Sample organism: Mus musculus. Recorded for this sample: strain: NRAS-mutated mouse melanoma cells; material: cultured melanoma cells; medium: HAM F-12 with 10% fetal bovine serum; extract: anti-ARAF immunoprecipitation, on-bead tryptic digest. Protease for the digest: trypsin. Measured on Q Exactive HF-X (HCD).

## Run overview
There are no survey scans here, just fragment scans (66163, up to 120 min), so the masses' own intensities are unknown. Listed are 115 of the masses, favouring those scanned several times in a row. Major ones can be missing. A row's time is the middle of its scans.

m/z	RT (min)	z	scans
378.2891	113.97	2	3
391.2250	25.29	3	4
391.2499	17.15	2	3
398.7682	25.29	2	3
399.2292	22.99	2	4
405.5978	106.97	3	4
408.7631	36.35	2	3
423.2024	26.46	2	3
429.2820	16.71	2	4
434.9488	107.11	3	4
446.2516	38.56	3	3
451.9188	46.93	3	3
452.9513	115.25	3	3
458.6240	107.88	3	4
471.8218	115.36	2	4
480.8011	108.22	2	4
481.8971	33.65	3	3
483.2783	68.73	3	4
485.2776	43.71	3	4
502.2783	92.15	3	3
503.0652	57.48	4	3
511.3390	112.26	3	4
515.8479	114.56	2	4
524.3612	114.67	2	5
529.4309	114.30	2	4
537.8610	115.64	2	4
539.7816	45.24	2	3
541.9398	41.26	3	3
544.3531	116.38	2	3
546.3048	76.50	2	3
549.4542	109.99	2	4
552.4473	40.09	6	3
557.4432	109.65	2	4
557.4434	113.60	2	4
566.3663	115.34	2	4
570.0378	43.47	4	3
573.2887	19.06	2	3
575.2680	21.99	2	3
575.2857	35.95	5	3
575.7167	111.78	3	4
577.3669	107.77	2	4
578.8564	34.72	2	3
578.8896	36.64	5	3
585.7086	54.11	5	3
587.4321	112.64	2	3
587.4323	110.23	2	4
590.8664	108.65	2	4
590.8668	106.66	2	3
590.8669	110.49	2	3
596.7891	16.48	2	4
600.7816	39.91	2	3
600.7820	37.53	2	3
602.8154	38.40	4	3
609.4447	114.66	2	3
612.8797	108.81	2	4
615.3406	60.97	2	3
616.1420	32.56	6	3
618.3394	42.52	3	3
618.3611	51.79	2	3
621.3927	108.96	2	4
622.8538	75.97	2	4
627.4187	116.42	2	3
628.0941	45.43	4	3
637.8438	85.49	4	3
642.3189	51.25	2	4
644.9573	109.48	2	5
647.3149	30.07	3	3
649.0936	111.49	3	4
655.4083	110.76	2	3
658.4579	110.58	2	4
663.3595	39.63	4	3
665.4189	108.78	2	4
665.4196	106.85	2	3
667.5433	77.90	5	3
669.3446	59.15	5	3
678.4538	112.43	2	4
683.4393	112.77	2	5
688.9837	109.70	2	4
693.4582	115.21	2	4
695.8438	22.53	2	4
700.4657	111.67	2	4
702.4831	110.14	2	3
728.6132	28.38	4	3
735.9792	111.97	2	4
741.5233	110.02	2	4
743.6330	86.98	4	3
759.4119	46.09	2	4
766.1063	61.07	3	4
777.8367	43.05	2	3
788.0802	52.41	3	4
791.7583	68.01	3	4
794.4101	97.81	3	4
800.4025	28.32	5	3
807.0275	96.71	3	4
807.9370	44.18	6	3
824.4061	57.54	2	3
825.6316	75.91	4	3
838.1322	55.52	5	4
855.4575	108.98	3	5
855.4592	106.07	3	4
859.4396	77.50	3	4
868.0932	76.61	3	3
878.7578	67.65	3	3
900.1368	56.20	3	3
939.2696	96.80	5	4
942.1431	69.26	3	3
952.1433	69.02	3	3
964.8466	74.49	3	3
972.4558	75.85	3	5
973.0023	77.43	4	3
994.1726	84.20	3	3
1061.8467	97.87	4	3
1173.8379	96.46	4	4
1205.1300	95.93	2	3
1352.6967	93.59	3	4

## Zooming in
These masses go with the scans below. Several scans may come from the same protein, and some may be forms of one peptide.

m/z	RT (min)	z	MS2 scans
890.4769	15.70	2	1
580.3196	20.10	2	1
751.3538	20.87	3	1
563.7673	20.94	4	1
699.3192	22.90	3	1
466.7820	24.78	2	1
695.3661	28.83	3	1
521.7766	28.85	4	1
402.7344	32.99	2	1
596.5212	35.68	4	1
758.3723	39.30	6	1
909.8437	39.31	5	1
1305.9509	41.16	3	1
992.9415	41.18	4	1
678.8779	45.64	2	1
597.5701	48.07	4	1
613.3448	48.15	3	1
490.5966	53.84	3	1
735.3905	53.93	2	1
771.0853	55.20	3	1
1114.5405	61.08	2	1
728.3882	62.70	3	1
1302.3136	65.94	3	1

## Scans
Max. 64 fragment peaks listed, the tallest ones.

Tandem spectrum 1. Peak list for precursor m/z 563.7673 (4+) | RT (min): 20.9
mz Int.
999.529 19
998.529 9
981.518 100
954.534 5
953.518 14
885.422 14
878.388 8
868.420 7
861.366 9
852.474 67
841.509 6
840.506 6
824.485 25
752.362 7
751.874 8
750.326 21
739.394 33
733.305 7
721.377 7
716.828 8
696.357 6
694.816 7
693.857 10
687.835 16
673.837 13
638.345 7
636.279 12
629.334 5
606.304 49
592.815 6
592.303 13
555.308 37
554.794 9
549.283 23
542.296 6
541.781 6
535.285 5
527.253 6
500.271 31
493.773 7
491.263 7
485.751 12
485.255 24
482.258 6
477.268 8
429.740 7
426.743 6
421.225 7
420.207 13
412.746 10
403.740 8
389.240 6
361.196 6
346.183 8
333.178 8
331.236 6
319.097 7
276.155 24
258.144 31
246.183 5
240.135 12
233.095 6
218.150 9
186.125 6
Fragment matches: b10++ (606.304) | y2-H2O (258.144) | b8++ (485.255) | y2 (276.155) | b9++ (549.283) | y7 (750.326) | b11++ (687.835) | y4 (420.207) | y6 (636.279) | y8-NH3 (861.366) | b12++ (751.874) | y8 (878.388) | y3 (333.178) | b7++ (421.225) | y7-NH3 (733.305)
First choice: RGPPRNYQQNYQNSESGEK (prob. 0.99)

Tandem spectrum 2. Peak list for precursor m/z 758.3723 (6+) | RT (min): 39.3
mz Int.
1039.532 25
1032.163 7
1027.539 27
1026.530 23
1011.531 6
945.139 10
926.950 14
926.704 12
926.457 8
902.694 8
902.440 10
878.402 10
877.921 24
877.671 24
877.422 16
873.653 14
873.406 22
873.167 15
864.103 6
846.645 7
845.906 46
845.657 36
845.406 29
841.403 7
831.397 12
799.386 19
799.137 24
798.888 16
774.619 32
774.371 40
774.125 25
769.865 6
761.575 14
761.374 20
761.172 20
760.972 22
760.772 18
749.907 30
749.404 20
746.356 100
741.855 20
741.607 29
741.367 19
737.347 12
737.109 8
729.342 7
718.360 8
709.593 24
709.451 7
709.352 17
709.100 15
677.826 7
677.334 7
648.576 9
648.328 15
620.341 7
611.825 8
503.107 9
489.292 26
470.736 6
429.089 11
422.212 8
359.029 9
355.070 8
Fragment matches: b6 (746.356) | b9 (1039.532) | y25+++ (945.139) | y23+++ (902.440) | b13-NH3++ (718.360) | b7++ (422.212) | b6-NH3 (729.342) | b12++ (677.334) | b8++ (470.736) | y22+++ (864.103)
First choice: RPQYSNPPVQGEVMEGADNQGAGEQGRPVRQNMYRGYRPR (prob. 0.60)

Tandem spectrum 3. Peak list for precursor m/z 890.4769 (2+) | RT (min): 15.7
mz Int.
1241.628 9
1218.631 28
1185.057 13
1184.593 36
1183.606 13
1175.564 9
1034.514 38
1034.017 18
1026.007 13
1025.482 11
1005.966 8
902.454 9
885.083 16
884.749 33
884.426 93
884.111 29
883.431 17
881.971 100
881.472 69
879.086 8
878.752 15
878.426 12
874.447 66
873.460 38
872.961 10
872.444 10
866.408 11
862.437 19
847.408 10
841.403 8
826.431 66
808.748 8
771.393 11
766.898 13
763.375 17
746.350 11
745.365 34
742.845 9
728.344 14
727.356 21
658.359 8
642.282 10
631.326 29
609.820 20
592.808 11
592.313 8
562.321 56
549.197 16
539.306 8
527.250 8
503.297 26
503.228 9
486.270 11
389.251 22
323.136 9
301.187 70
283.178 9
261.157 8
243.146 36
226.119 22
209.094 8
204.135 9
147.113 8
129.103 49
Fragment matches: parent-NH3++ (881.971) | parent-H2O++ (881.472) | y5 (562.321) | y1-H2O (129.103) | b10 (1218.631) | b10++ (609.820) | b13++ (766.898) | y8 (902.454) | y11 (1241.628) | b4 (539.306) | y1 (147.113)
First choice: RRPENPKPQDGKETK (prob. 0.90)

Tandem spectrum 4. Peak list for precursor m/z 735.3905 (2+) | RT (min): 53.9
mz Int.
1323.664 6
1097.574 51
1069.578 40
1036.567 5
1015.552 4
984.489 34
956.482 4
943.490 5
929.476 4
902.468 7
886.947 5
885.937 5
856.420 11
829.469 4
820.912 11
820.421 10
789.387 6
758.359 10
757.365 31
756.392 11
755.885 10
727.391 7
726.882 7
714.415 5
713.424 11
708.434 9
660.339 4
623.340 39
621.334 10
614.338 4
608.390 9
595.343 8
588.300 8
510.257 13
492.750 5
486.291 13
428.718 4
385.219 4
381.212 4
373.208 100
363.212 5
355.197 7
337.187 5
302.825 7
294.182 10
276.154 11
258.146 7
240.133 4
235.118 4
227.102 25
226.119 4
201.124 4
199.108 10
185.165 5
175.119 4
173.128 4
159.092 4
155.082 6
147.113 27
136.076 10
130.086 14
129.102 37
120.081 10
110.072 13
Fragment matches: y3 (373.208) | b9 (1097.574) | a9 (1069.578) | y1-H2O (129.102) | b8 (984.489) | b6 (757.365) | y1 (147.113) | internal-PE (227.102) | y1-NH3 (130.086) | y4 (486.291) | y2 (276.154) | y6 (713.424) | b7 (856.420) | internal-PE-CO (199.108) | y10++ (621.334) | parent-NH3++ 13C (727.391) | y3-H2O (355.197) | parent-NH3++ (726.882) | y2-H2O (258.146) | b11 (1323.664) | b8++ (492.750) | b3 (385.219) | a2 (201.124) | imm W (159.092) | b7++ (428.718)
First choice: LDRWADVQLPEK (prob. 0.99)

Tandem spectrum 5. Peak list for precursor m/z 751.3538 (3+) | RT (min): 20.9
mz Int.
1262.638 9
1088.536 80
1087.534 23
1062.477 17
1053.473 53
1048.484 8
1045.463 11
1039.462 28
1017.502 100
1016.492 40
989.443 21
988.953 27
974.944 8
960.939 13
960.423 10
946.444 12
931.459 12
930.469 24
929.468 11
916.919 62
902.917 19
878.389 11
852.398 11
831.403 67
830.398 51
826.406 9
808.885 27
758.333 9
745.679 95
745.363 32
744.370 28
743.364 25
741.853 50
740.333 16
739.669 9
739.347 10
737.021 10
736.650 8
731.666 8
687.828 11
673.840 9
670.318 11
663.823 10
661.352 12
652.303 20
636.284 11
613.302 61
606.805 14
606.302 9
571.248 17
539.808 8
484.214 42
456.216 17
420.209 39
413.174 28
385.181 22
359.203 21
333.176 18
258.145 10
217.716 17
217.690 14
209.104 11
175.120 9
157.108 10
The same neutral mass as scan 1, in a different charge state and at about the same time. Shared peaks include that scan's b10++, b11++, y3, y4, y6 and y8.
Fragment matches: parent-NH3+++ (745.679) | b15++ (916.919) | b18++ (1053.473) | y4 (420.209) | parent-H2O+++ (745.363) | y18-H2O++ (1039.462) | b13++ (808.885) | b17++ (988.953) | b12-NH3++ (743.364) | y3 (333.176) | b6-NH3 (661.352) | b11++ (687.828) | y6 (636.284) | b14++ (852.398) | y8 (878.389) | b16++ (960.423) | y2-H2O (258.145) | b10++ (606.302) | y18++ (1048.484)
First choice: RGPPRNYQQNYQNSESGEK (prob. 0.99)
Another precursor seems to contribute: SSTHASVSPASEPSR [z=2] - y1 (175.120) | y3 (359.203) | b4 (413.174) | b5 (484.214) | b6 (571.248) | b7 (670.318) | y8 (830.398) | y9 (929.468) | y10 (1016.492) | y11 (1087.534)

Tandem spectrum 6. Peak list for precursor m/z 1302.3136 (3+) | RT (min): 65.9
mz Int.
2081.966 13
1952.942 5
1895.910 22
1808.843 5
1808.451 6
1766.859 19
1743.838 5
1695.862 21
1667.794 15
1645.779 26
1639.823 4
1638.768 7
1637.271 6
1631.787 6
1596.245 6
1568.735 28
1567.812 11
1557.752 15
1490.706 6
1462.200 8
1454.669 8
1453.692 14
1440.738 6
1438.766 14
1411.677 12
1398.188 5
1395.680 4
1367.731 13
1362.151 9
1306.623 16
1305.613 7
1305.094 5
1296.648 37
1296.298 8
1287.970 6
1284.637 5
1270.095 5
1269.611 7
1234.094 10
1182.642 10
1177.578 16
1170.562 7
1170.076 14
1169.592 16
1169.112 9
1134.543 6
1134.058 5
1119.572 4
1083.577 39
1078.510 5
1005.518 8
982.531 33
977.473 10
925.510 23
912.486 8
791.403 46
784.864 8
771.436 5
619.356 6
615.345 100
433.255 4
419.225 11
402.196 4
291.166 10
Fragment matches: y6 (615.345) | b7 (791.403) | y12 (1083.577) | parent-NH3+++ (1296.648) | y11 (982.531) | b14 (1568.735) | b33++ (1645.779) | y10 (925.510) | b17 (1895.910) | y19 (1695.862) | b16 (1766.859) | b11 (1177.578) | b12 (1306.623) | y32++ (1557.752) | b15 (1667.794) | y16 (1438.766) | b13 (1453.692) | y15 (1367.731) | b19 (2081.966) | b27++ (1411.677) | y4 (419.225) | y17 (1567.812) | b23++ (1234.094) | y3 (291.166) | b9 (977.473) | y13 (1182.642) | y25++ (1169.112) | b26++ (1362.151) | y20++ (912.486) | y22++ (1005.518) | parent-H2O+++ (1296.298) | b14++ (784.864) | b28++ (1462.200) | b24++ (1269.611) | b5 (619.356) | b29++ (1490.706) | b33-NH3++ (1637.271) | b32++ (1596.245) | b10 (1078.510) | y8 (771.436) | b35++ (1743.838) | b18 (1952.942) | b21++ (1134.058) | y4-NH3 (402.196) | y24++ (1119.572) | b3 (433.255)
First choice: YLRSVGDGETVEFDVVEGEKGAEAANVTGPGGVPVQGSK (prob. 0.99)

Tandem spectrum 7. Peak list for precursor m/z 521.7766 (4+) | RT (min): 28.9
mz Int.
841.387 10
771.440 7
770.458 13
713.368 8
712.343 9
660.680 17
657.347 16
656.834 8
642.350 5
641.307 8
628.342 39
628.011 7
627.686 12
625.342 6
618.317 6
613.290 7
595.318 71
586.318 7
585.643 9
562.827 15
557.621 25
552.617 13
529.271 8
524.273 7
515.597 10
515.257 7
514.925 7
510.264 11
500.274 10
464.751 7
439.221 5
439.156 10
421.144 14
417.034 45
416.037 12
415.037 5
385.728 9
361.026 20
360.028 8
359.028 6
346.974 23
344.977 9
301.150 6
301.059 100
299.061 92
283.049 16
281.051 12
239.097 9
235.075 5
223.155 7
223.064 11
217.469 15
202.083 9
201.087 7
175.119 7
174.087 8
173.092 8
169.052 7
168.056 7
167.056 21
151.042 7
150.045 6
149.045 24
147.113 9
Fragment matches: y15+++ (595.318) | y16+++ (628.342) | y14+++ (557.621) | y17+++ (657.347) | b2 (202.083) | y1 (147.113) | a2 (174.087) | y9++ (529.271) | y8++ (464.751) | b3 (301.150)
First choice: NSVLTNRIEEGERPDRAK (prob. 0.90)

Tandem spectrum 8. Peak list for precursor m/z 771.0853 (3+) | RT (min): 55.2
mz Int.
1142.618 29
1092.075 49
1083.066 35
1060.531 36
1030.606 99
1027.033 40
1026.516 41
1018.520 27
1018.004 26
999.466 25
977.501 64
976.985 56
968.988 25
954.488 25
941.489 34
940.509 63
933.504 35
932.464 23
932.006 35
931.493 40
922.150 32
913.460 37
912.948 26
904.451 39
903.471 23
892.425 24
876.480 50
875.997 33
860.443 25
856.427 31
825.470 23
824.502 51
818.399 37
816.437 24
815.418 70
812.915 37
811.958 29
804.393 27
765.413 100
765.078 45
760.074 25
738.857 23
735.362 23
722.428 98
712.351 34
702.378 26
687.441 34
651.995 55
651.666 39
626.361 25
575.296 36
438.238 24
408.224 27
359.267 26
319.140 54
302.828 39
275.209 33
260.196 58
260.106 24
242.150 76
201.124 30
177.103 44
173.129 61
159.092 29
Fragment matches: parent-NH3+++ (765.413) | y2 (260.196) | b17++ (976.985) | internal-GFN (319.140) | y7 (824.502) | y15++ (876.480) | y19++ (1092.075) | parent-H2O+++ (765.078) | b18++ (1026.516) | b8 (931.493) | b16-NH3++ (904.451) | b8-H2O (913.460) | b7 (818.399) | b14++ (812.915) | b9 (1060.531) | b19++ (1083.066) | y6 (687.441) | b15++ (856.427) | y14++ (811.958) | b14-NH3++ (804.393) | b16++ (912.948) | y3 (359.267) | b18-NH3++ (1018.004) | y11++ (626.361) | b13-H2O++ (735.362)
First choice: KGFNLEELEKNNAHSIQVLK (prob. 0.99)

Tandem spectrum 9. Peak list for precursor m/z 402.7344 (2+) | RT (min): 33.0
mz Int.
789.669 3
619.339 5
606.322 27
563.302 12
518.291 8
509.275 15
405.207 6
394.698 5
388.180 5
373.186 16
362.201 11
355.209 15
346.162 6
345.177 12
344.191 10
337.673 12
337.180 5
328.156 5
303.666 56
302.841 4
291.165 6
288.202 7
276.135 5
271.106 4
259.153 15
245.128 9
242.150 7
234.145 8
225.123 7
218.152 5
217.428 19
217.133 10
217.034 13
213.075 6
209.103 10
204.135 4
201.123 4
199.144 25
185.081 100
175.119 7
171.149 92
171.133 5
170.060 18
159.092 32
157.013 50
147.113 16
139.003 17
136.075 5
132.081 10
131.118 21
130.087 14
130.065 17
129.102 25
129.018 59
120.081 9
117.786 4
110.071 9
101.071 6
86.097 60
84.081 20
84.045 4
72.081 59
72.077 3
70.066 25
Fragment matches: a2 (171.149) | imm V (72.081) | y5++ (303.666) | y5 (606.322) | imm P (70.066) | y1-H2O (129.102) | b2 (199.144) | imm K-NH3 (84.081) | y1 (147.113) | internal-PFQ (373.186) | y4 (509.275) | y1-NH3 (130.087) | y3-NH3 (345.177) | y3 (362.201) | y3-H2O (344.191) | imm F (120.081) | y2 (234.145) | imm Q (101.071) | imm Q-NH3 (84.045)
First choice: VVPFQSK (prob. 0.98)

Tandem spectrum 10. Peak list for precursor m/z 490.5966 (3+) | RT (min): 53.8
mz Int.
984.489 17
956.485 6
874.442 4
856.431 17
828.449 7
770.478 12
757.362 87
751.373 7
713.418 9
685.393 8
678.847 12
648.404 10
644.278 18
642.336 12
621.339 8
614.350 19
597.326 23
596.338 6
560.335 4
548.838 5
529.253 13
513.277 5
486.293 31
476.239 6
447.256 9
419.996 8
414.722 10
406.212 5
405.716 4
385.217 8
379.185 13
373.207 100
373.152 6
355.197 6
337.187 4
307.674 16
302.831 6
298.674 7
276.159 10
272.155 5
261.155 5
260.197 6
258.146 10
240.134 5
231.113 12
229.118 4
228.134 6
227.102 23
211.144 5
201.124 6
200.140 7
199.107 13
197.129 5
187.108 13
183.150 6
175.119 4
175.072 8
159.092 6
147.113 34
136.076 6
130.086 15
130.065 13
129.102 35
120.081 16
Same neutral mass as scan 4, in a different charge state and at about the same time. Shared peaks include that scan's b7, b8, y1, y2, y3, y4, y6 and y10++.
Fragment matches: y3 (373.207) | b6 (757.362) | y1-H2O (129.102) | y1 (147.113) | y4 (486.293) | y5-NH3 (597.326) | internal-PE (227.102) | y5 (614.350) | b8 (984.489) | b7 (856.431) | y5++ (307.674) | y1-NH3 (130.086) | internal-PE-CO (199.107) | y3++ (187.108) | b6++ (379.185) | internal-DRWA (529.253) | b5 (642.336) | y11++ (678.847) | y2-H2O (258.146) | y7++ (414.722) | y2 (276.159) | y6 (713.418) | y10++ (621.339) | b3 (385.217) | y5-H2O++ (298.674) | internal-VQ-CO (200.140) | y7 (828.449) | internal-LP-CO (183.150) | imm W (159.092) | internal-VQ (228.134) | internal-WAD (373.152) | y3-H2O (355.197) | a2 (201.124) | y5-H2O (596.338) | internal-LP (211.144) | y7-NH3++ (406.212) | y7-H2O++ (405.716) | b2 (229.118)
First choice: LDRWADVQLPEK (prob. 0.99)

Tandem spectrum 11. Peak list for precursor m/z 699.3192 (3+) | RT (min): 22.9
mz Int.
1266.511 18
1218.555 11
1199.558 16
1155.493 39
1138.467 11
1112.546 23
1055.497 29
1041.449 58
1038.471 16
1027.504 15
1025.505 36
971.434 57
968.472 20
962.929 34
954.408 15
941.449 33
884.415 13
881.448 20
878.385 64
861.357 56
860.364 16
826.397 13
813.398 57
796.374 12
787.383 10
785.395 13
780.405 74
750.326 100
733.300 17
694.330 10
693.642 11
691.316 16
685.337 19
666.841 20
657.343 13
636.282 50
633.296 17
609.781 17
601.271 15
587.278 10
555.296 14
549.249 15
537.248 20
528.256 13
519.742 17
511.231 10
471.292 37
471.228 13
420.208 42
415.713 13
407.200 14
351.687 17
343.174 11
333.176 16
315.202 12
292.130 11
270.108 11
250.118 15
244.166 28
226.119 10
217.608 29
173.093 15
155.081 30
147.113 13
Relative to scan 5, the neutral mass is about 156.10 Da lighter. The peaks in common include scan 5's y3, y4, y6 and y8. Shifted by that mass, divided by the ion's charge: that scan's b10++ to 528.256 (b9++ here), b11++ to 609.781 (b10++ here).
Fragment matches: y7 (750.326) | y8 (878.385) | y9 (1041.449) | b7 (813.398) | y16++ (971.434) | y8-NH3 (861.357) | y6 (636.282) | y4 (420.208) | y10 (1155.493) | y16-NH3++ (962.929) | b8 (941.449) | b2 (155.081) | b9 (1055.497) | b6 (685.337) | y11-NH3 (1266.511) | y7-NH3 (733.300) | b9-NH3++ (519.742) | b10++ (609.781) | b9-NH3 (1038.471) | y3 (333.176) | y8-H2O (860.364) | y5 (549.249) | b10-NH3++ (601.271) | a9 (1027.504) | b7++ (407.200) | y1 (147.113) | b8++ (471.228) | a6 (657.343) | b9++ (528.256) | b7-NH3 (796.374) | y10-NH3 (1138.467) | b6++ (343.174) | b10 (1218.555) | internal-YQ (292.130) | parent-NH3+++ (693.642) | internal-PRNYQQ (787.383)
First choice: GPPRNYQQNYQNSESGEK (prob. 0.99)

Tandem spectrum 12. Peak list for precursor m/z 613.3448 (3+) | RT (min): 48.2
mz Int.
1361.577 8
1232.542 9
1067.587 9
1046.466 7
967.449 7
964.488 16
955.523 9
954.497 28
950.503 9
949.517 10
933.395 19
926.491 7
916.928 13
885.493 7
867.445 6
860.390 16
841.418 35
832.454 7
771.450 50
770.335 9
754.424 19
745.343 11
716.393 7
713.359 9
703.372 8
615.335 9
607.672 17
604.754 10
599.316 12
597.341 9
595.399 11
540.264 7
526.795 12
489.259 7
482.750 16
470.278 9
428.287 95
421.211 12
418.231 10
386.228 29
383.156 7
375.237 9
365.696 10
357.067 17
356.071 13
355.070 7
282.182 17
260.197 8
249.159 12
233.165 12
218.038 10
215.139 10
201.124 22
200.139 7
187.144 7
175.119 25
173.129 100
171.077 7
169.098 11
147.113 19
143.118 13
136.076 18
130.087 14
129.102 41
Fragment matches: y6 (771.450) | b7 (841.418) | y6++ (386.228) | b8 (954.497) | y1 (175.119) | parent-NH3+++ (607.672) | b5 (599.316) | b7++ (421.211) | b4 (470.278) | b6 (713.359) | b9 (1067.587) | b14++ (832.454)
First choice: RALEENQLIPTELRR (prob. 0.98)

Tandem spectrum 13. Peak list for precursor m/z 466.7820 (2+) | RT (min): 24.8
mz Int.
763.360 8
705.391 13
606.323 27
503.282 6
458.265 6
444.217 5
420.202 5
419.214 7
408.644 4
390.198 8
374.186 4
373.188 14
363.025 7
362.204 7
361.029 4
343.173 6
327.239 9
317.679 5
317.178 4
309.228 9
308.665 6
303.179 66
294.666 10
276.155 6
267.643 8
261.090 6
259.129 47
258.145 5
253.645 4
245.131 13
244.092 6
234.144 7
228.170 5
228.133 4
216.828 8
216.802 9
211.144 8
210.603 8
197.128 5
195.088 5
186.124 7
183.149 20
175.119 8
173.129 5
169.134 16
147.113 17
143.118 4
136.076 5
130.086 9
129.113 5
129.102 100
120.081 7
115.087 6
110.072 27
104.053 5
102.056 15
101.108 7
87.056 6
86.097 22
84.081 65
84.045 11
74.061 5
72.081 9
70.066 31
Against scan 9, the neutral mass is about 128.10 Da heavier. Recurring here: scan 9's y1, y2, y3 and y5. Shifted by that mass: that scan's b2 to 327.239 (b3 here).
Fragment matches: y1-H2O (129.102) | imm K-NH3 (84.081) | imm P (70.066) | y5 (606.323) | y1 (147.113) | internal-PFQ (373.188) | y6 (705.391) | imm Q-NH3 (84.045) | y1-NH3 (130.086) | b3 (327.239) | imm V (72.081) | b3-H2O (309.228) | b2-NH3 (211.144) | imm F (120.081) | y2 (234.144) | y3 (362.204) | a1 (101.108) | parent-NH3++ (458.265) | b2 (228.170)
First choice: KVVPFQSK (prob. 0.99)

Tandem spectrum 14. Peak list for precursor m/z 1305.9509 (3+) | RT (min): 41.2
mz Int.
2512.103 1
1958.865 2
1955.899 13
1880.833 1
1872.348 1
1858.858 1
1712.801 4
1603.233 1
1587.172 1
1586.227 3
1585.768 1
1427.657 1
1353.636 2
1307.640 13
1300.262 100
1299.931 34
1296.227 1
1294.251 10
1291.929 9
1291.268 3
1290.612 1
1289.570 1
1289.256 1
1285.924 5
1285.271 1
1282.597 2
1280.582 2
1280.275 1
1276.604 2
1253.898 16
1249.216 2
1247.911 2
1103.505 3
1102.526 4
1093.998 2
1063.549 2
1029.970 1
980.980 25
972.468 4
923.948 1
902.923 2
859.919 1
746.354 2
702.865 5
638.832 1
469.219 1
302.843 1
Fragment matches: parent-NH3+++ (1300.262) | parent-H2O+++ (1299.931) | y17++ (980.980) | b18 (1955.899) | y11++ (702.865) | y20++ (1102.526) | b15 (1712.801) | y17-NH3++ (972.468) | b6 (746.354) | y20-NH3++ (1093.998) | b12 (1353.636) | y8 (1063.549) | y16++ (923.948) | b24 (2512.103) | y10++ (638.832) | y15++ (859.919) | y18-NH3++ (1029.970) | y29++ (1585.768) | b30++ (1603.233) | y3 (469.219)
First choice: RPQYSNPPVQGEVMEGADNQGAGEQGRPVRQNMYR (prob. 0.90)

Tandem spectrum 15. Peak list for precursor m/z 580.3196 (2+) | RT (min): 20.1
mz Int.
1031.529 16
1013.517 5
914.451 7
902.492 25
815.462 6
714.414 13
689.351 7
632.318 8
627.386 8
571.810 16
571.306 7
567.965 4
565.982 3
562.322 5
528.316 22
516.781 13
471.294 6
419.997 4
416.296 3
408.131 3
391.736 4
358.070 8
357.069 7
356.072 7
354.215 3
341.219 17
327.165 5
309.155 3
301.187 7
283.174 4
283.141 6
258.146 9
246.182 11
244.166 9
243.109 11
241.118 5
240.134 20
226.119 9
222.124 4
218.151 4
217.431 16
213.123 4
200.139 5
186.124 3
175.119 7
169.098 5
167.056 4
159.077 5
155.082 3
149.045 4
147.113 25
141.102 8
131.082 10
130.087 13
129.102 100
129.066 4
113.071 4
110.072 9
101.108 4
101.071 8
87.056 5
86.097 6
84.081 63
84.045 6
Fragment matches: y1-H2O (129.102) | imm K-NH3 (84.081) | y9 (902.492) | y1 (147.113) | y5 (528.316) | b2-H2O (240.134) | y10 (1031.529) | parent-NH3++ (571.810) | y1-NH3 (130.087) | y7 (714.414) | y2 (246.182) | b2 (258.146) | y6 (627.386) | imm Q (101.071) | b6 (632.318) | b7 (689.351) | parent-H2O++ (571.306) | b9 (914.451) | y8 (815.462) | internal-GPQ (283.141) | imm E-H2O (84.045) | y4 (471.294) | b10 (1013.517) | b3-H2O (327.165) | b2-NH3 (241.118) | a1 (101.108)
First choice: KESTSVGPQVK (prob. 0.99)

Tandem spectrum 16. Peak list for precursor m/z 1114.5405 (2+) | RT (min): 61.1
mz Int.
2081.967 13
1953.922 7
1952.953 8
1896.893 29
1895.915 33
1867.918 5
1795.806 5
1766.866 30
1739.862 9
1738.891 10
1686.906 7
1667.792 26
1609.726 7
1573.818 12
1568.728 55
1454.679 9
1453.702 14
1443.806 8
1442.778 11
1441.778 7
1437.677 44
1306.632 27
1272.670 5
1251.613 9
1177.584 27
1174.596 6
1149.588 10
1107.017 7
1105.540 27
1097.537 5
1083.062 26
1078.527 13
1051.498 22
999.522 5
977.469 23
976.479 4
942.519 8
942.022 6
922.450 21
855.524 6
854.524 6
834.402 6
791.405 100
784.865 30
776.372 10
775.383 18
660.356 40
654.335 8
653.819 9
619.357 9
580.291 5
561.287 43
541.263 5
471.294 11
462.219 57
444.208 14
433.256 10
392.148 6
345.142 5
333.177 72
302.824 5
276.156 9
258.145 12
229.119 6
Against scan 6, the neutral mass is about 1676.85 Da lighter. The peaks in common include scan 6's b12, b13, b14, b14++, b15, b16, b17 and b19.
Fragment matches: b7 (791.405) | y3 (333.177) | y4 (462.219) | b14 (1568.728) | y13 (1437.677) | y5 (561.287) | y6 (660.356) | b17 (1895.915) | b14++ (784.865) | b16 (1766.866) | b11 (1177.584) | b12 (1306.632) | parent-H2O++ (1105.540) | b15 (1667.792) | b9 (977.469) | y9 (1051.498) | y8 (922.450) | y7 (775.383) | b13 (1453.702) | y4-H2O (444.208) | b19 (2081.967) | b10 (1078.527) | y2-H2O (258.145) | b3 (433.256) | a11 (1149.588) | b12++ (653.819) | b5 (619.357) | y2 (276.156) | y11 (1251.613) | y15 (1609.726) | b15++ (834.402) | internal-VE (229.119) | internal-EFD (392.148) | a17 (1867.918) | b11-H2O++ (580.291) | y18++ (976.479)
First choice: YLRSVGDGETVEFDVVEGEK (prob. 0.99)

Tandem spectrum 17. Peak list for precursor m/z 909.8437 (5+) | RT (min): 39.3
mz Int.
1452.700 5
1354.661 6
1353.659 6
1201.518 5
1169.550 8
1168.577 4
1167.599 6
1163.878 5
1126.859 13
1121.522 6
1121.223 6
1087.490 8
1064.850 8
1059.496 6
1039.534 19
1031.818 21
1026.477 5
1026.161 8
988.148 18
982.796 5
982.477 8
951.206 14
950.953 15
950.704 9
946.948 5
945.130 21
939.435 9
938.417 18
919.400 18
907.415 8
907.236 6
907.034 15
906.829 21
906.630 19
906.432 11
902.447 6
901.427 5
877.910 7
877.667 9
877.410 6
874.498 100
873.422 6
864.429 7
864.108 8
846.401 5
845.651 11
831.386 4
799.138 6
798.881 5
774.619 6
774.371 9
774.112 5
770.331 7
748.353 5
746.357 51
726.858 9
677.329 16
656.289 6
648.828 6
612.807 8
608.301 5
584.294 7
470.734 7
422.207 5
Fragment matches: b6 (746.357) | parent-NH3^5 13C2 (906.829) | y27+++ (1031.818) | y25+++ (945.130) | b9 (1039.534) | parent-NH3^5 13C (906.630) | y26+++ (988.148) | b12++ (677.329) | parent-NH3^5 13C3 (907.034) | y30+++ (1126.859) | parent-NH3^5 (906.432) | b13++ (726.858) | y22+++ (864.108) | y31+++ (1169.550) | b11++ (612.807) | y28+++ (1064.850) | b8++ (470.734) | b10++ (584.294) | b12 13C (1354.661) | y23+++ (902.447) | b12 (1353.659) | b10 (1167.599) | b19-H2O++ (1026.477) | b13 (1452.700) | b7++ (422.207) | internal-PPVQGE (608.301)
First choice: RPQYSNPPVQGEVMEGADNQGAGEQGRPVRQNMYRGYRPR (prob. 0.90)

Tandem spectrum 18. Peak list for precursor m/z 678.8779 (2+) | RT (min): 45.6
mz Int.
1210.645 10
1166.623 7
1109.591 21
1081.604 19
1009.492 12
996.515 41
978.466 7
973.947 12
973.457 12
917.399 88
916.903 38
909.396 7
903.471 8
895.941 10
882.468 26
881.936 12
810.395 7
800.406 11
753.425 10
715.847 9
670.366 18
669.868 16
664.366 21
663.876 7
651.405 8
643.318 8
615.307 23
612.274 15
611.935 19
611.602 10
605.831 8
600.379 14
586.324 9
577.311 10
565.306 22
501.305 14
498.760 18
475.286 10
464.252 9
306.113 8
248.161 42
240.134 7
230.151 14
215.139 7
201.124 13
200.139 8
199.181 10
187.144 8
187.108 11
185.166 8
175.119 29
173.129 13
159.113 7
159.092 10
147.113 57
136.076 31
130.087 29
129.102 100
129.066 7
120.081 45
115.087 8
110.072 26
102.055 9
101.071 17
Fragment matches: y1-H2O (129.102) | y1 (147.113) | y2 (248.161) | b9 (996.515) | y1-NH3 (130.087) | b8 (882.468) | b10 (1109.591) | a10 (1081.604) | parent-NH3++ (670.366) | b9++ (498.760) | parent-H2O++ (669.868) | y2-H2O (230.151) | b2 (187.108) | b11 (1210.645) | y10-NH3++ (577.311) | y4 (475.286) | b7 (753.425) | imm E (102.055) | y5-H2O (586.324) | b11++ (605.831) | a2 (159.113)
First choice: VSPREIAENITK (prob. 0.99)

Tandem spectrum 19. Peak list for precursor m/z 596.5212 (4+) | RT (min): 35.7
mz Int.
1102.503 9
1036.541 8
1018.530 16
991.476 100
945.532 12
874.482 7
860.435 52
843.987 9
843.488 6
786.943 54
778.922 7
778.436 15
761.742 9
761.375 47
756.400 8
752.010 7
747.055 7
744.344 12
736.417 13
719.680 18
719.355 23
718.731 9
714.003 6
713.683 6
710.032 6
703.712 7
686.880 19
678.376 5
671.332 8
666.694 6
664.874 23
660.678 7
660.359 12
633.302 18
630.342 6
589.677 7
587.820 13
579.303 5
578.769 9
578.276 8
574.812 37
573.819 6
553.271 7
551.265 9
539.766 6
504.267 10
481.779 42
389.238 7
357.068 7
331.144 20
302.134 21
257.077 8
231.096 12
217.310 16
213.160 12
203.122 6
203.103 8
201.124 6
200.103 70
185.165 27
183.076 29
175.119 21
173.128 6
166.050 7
Fragment matches: nothing assigned
First choice: not identified
Several fragments fit a peptide of similar m/z: AQMVQEDLEK [z=2] - b2 (200.103) | b3 (331.144) | y3 (389.238) | y4 (504.267) | y7 (860.435) | y8 (991.476)

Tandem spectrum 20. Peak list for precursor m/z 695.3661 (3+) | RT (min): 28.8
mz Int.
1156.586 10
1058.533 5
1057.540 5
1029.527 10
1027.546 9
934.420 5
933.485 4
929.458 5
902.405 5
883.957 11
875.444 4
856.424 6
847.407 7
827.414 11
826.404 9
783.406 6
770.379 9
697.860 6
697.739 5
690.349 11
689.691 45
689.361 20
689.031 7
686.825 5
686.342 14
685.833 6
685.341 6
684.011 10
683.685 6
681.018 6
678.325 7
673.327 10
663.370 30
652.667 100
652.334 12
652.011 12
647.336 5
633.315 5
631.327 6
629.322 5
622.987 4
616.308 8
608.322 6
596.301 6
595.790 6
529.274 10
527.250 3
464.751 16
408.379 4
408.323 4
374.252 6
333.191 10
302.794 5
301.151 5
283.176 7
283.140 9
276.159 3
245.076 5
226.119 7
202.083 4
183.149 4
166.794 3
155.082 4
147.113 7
Same neutral mass as scan 7, in a different charge state and at about the same time. Recurring here: scan 7's b2, b3, y1, y8++ and y9++.
Fragment matches: parent-NH3+++ (689.691) | parent-H2O+++ (689.361) | y8++ (464.751) | y15-NH3++ (883.957) | y14-NH3++ (827.414) | y9++ (529.274) | b10 (1156.586) | b9 (1027.546) | b3-H2O (283.140) | y1 (147.113) | b15-NH3++ (847.407) | y3 (374.252) | b6 (629.322) | y9 (1057.540) | b3 (301.151) | b2 (202.083) | y16-NH3++ (933.485)
First choice: NSVLTNRIEEGERPDRAK (prob. 0.90)

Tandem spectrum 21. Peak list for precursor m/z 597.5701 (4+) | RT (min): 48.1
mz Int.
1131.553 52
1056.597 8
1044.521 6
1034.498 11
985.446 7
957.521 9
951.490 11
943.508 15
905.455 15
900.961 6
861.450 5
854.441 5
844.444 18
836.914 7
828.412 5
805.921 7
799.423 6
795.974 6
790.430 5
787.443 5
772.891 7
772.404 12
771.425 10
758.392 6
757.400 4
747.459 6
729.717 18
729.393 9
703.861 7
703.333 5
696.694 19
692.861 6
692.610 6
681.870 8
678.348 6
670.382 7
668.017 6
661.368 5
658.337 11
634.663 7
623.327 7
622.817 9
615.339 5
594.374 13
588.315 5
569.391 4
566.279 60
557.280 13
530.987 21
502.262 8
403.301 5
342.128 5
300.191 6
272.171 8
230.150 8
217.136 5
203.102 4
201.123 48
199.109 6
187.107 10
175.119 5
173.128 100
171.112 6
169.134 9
Fragment matches: nothing assigned
First choice: no reliable match

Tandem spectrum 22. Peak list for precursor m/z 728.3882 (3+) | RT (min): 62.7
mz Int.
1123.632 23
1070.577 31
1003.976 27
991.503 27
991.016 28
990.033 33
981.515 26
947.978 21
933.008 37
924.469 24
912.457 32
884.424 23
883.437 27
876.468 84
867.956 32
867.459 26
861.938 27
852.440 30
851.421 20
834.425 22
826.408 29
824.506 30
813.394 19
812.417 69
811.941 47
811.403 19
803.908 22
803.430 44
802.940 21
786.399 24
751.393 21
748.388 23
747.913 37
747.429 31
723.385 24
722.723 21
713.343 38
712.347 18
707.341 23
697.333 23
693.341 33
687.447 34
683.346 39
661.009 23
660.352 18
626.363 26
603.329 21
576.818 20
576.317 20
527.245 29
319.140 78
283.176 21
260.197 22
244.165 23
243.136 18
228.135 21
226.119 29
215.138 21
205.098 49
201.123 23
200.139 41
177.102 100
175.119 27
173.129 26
Relative to scan 8, the neutral mass is about 128.09 Da lighter. Shared peaks include that scan's y2, y6, y7, y11++, y14++ and y15++.
Fragment matches: a2 (177.102) | y15++ (876.468) | b3 (319.140) | b2 (205.098) | y14++ (811.941) | y14-NH3++ (803.430) | internal-NL-CO (200.139) | y16++ (933.008) | y6 (687.447) | y17++ (990.033) | y15-NH3++ (867.956) | y13++ (747.429) | y7 (824.506) | internal-SI-CO (173.129) | y15-H2O++ (867.459) | y17-NH3++ (981.515) | y11++ (626.363) | internal-SI (201.123) | y10 (1123.632) | y4++ (244.165) | y2 (260.197) | internal-NL (228.135) | parent-NH3+++ (722.723) | y14-H2O++ (802.940) | internal-LE-CO (215.138) | internal-LE (243.136)
First choice: GFNLEELEKNNAHSIQVLK (prob. 0.99)

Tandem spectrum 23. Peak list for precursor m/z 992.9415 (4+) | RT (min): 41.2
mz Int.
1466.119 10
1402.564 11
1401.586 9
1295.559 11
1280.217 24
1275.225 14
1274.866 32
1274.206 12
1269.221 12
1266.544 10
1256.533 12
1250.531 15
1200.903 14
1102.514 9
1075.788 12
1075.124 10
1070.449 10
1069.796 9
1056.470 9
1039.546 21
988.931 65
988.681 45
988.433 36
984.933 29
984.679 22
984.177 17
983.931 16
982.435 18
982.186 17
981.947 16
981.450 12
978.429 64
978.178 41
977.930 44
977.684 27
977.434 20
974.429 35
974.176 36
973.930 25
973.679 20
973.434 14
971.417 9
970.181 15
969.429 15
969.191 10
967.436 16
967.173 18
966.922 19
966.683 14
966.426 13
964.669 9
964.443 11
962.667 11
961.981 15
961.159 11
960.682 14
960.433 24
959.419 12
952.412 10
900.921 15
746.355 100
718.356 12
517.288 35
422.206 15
Fragment matches: b6 (746.355) | parent-NH3++++ 13C (988.931) | parent-NH3++++ (988.681) | parent-H2O++++ (988.433) | b9 (1039.546) | b7++ (422.206) | b13-NH3++ (718.356) | y29+++ (1075.124) | y20++ (1102.514) | y25++ (1401.586)
First choice: RPQYSNPPVQGEVMEGADNQGAGEQGRPVRQNMYR with an iron(III) ion in place of three protons (+52.911 Da); the site is not settled (prob. 0.40)

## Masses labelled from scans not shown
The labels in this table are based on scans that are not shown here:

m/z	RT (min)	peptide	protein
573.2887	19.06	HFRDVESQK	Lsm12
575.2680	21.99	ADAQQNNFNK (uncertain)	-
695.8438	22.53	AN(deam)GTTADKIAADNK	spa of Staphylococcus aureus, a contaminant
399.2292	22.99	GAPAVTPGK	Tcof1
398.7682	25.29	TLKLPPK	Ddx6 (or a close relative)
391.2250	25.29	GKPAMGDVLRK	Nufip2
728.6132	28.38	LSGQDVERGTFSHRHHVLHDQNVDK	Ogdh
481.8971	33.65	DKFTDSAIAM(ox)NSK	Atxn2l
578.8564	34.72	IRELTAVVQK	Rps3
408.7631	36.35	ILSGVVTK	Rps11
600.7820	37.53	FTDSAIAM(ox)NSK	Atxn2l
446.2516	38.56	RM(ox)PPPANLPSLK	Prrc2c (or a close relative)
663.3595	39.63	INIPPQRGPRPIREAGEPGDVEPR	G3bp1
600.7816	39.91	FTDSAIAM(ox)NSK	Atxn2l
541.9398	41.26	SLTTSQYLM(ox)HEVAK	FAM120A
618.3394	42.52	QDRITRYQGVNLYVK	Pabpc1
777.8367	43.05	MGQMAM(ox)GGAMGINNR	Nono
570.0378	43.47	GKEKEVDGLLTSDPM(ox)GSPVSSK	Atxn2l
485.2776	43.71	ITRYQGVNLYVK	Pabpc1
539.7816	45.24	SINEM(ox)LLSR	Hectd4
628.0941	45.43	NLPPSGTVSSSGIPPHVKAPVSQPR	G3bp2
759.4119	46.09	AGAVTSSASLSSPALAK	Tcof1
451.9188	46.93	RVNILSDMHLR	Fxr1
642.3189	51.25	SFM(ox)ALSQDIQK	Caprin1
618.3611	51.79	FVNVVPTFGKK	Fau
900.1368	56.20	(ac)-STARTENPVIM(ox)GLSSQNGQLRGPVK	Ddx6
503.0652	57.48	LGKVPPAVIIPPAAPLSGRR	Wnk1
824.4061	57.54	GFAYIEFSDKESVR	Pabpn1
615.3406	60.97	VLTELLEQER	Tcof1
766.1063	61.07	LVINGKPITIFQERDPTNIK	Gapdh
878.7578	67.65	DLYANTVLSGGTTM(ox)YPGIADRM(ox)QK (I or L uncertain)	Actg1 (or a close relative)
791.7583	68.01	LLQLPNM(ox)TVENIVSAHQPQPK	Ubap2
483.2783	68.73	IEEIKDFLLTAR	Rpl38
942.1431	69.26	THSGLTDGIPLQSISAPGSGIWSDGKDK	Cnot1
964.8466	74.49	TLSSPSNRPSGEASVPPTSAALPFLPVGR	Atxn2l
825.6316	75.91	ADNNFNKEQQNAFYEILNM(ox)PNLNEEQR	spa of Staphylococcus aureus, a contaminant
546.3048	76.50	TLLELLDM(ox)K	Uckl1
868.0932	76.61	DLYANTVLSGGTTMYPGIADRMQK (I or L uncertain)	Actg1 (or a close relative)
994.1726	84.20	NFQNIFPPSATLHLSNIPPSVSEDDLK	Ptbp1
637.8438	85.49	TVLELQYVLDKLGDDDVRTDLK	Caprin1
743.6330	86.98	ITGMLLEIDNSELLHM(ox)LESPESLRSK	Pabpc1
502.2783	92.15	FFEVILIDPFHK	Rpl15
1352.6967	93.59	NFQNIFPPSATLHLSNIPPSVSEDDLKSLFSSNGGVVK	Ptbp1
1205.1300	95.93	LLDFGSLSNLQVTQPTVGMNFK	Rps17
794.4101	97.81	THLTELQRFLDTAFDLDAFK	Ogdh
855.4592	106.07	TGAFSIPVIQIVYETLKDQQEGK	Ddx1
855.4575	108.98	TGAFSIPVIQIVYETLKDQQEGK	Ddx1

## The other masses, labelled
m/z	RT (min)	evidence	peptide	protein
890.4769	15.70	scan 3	RRPENPKPQDGKETK	Ybx1
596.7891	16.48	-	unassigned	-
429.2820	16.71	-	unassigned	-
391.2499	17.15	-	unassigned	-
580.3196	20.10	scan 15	KESTSVGPQVK	Zc3h18
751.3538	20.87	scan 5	RGPPRNYQQNYQNSESGEK	Ybx1
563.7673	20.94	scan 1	RGPPRNYQQNYQNSESGEK	Ybx1
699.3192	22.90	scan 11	GPPRNYQQNYQNSESGEK	Ybx1
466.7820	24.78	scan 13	KVVPFQSK	Gnl3
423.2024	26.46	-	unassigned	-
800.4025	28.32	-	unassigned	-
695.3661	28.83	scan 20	NSVLTNRIEEGERPDRAK	Mov10
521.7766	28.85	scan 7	NSVLTNRIEEGERPDRAK	Mov10
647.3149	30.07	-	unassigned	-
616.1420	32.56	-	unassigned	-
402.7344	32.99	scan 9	VVPFQSK	Gnl3
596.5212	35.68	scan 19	unassigned	-
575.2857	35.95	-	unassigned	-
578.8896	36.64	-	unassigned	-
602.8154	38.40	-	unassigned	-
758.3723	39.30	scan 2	RPQYSNPPVQGEVMEGADNQGAGEQGRPVRQNMYRGYRPR (uncertain)	Ybx1, if the peptide is right
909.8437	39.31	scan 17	RPQYSNPPVQGEVMEGADNQGAGEQGRPVRQNMYRGYRPR	Ybx1
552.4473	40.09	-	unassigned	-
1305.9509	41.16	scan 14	RPQYSNPPVQGEVMEGADNQGAGEQGRPVRQNMYR	Ybx1
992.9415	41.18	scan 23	RPQYSNPPVQGEVMEGADNQGAGEQGRPVRQNMYR plus an iron(III) ion in place of three protons (+52.911 Da), site not determined (only a guess)	Ybx1, if the peptide is right
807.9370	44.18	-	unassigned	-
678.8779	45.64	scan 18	VSPREIAENITK	Rars1
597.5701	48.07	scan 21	unassigned	-
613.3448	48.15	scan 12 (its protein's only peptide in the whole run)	RALEENQLIPTELRR	Imp4 (rests on one peptide)
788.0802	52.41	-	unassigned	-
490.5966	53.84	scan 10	LDRWADVQLPEK	Mov10
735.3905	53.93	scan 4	LDRWADVQLPEK	Mov10
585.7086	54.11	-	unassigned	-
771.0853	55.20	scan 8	KGFNLEELEKNNAHSIQVLK	Gnl3
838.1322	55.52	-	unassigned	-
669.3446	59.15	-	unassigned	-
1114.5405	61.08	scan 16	YLRSVGDGETVEFDVVEGEK	Ybx1 (or a close relative)
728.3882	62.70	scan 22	GFNLEELEKNNAHSIQVLK	Gnl3
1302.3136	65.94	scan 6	YLRSVGDGETVEFDVVEGEKGAEAANVTGPGGVPVQGSK	Ybx1
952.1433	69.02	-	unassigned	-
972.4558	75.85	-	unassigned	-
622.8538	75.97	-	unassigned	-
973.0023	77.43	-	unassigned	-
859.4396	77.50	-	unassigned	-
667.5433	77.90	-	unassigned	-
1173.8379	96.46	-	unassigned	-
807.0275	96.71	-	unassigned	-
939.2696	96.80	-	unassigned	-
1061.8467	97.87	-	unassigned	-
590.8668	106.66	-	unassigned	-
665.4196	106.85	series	likely an ethoxylated polymer, in a series 44.026 Da apart in neutral mass	-
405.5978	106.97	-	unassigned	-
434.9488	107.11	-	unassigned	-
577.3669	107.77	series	likely an ethoxylated polymer, in a series 44.026 Da apart in neutral mass	-
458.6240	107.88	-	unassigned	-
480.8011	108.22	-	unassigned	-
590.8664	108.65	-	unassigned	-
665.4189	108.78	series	likely an ethoxylated polymer, in a series 44.026 Da apart in neutral mass	-
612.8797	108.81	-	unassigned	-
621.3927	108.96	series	likely an ethoxylated polymer, in a series 44.026 Da apart in neutral mass	-
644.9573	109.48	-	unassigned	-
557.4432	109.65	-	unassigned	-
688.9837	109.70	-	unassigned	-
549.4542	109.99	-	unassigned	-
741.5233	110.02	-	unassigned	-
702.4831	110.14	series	likely an ethoxylated polymer, in a series 44.026 Da apart in neutral mass	-
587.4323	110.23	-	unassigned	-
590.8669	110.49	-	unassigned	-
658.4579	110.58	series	likely an ethoxylated polymer, in a series 44.026 Da apart in neutral mass	-
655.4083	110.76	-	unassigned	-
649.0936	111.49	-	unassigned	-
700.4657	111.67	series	likely an ethoxylated polymer, in a series 44.026 Da apart in neutral mass	-
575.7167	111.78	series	likely an ethoxylated polymer, in a series 44.026 Da apart in neutral mass	-
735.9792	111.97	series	likely an ethoxylated polymer, in a series 44.026 Da apart in neutral mass	-
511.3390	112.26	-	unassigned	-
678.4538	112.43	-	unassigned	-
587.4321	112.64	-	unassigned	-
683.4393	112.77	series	likely an ethoxylated polymer, in a series 44.026 Da apart in neutral mass	-
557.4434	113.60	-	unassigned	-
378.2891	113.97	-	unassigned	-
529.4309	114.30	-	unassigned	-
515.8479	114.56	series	likely an ethoxylated polymer, in a series 44.026 Da apart in neutral mass	-
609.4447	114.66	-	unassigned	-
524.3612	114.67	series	likely an ethoxylated polymer, in a series 44.026 Da apart in neutral mass	-
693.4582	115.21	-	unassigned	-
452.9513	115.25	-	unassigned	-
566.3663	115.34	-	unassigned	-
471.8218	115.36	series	likely an ethoxylated polymer, in a series 44.026 Da apart in neutral mass	-
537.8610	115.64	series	likely an ethoxylated polymer, in a series 44.026 Da apart in neutral mass	-
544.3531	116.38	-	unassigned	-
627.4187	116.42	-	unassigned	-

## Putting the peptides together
- Scans 1, 3, 5, 6, 11, 14, 16 and 17: 7 peptides of Y-box-binding protein 1 (Ybx1, P62960). These scans cover residues 97-135, 150-168, 203-242 and 288-302 of its 322 residues. 1 of the peptides could also come from a close relative. Scans 2 and 23 may belong here too.
- Scans 4, 7, 10 and 20: 2 peptides of Putative helicase MOV-10 (Mov10, P23249). These scans cover residues 79-90 and 265-282 of its 1004 residues.
- Scans 8, 9, 13 and 22: 4 peptides of Guanine nucleotide-binding protein-like 3 (Gnl3, Q8CI11). These scans cover residues 220-227 and 420-439 of its 538 residues.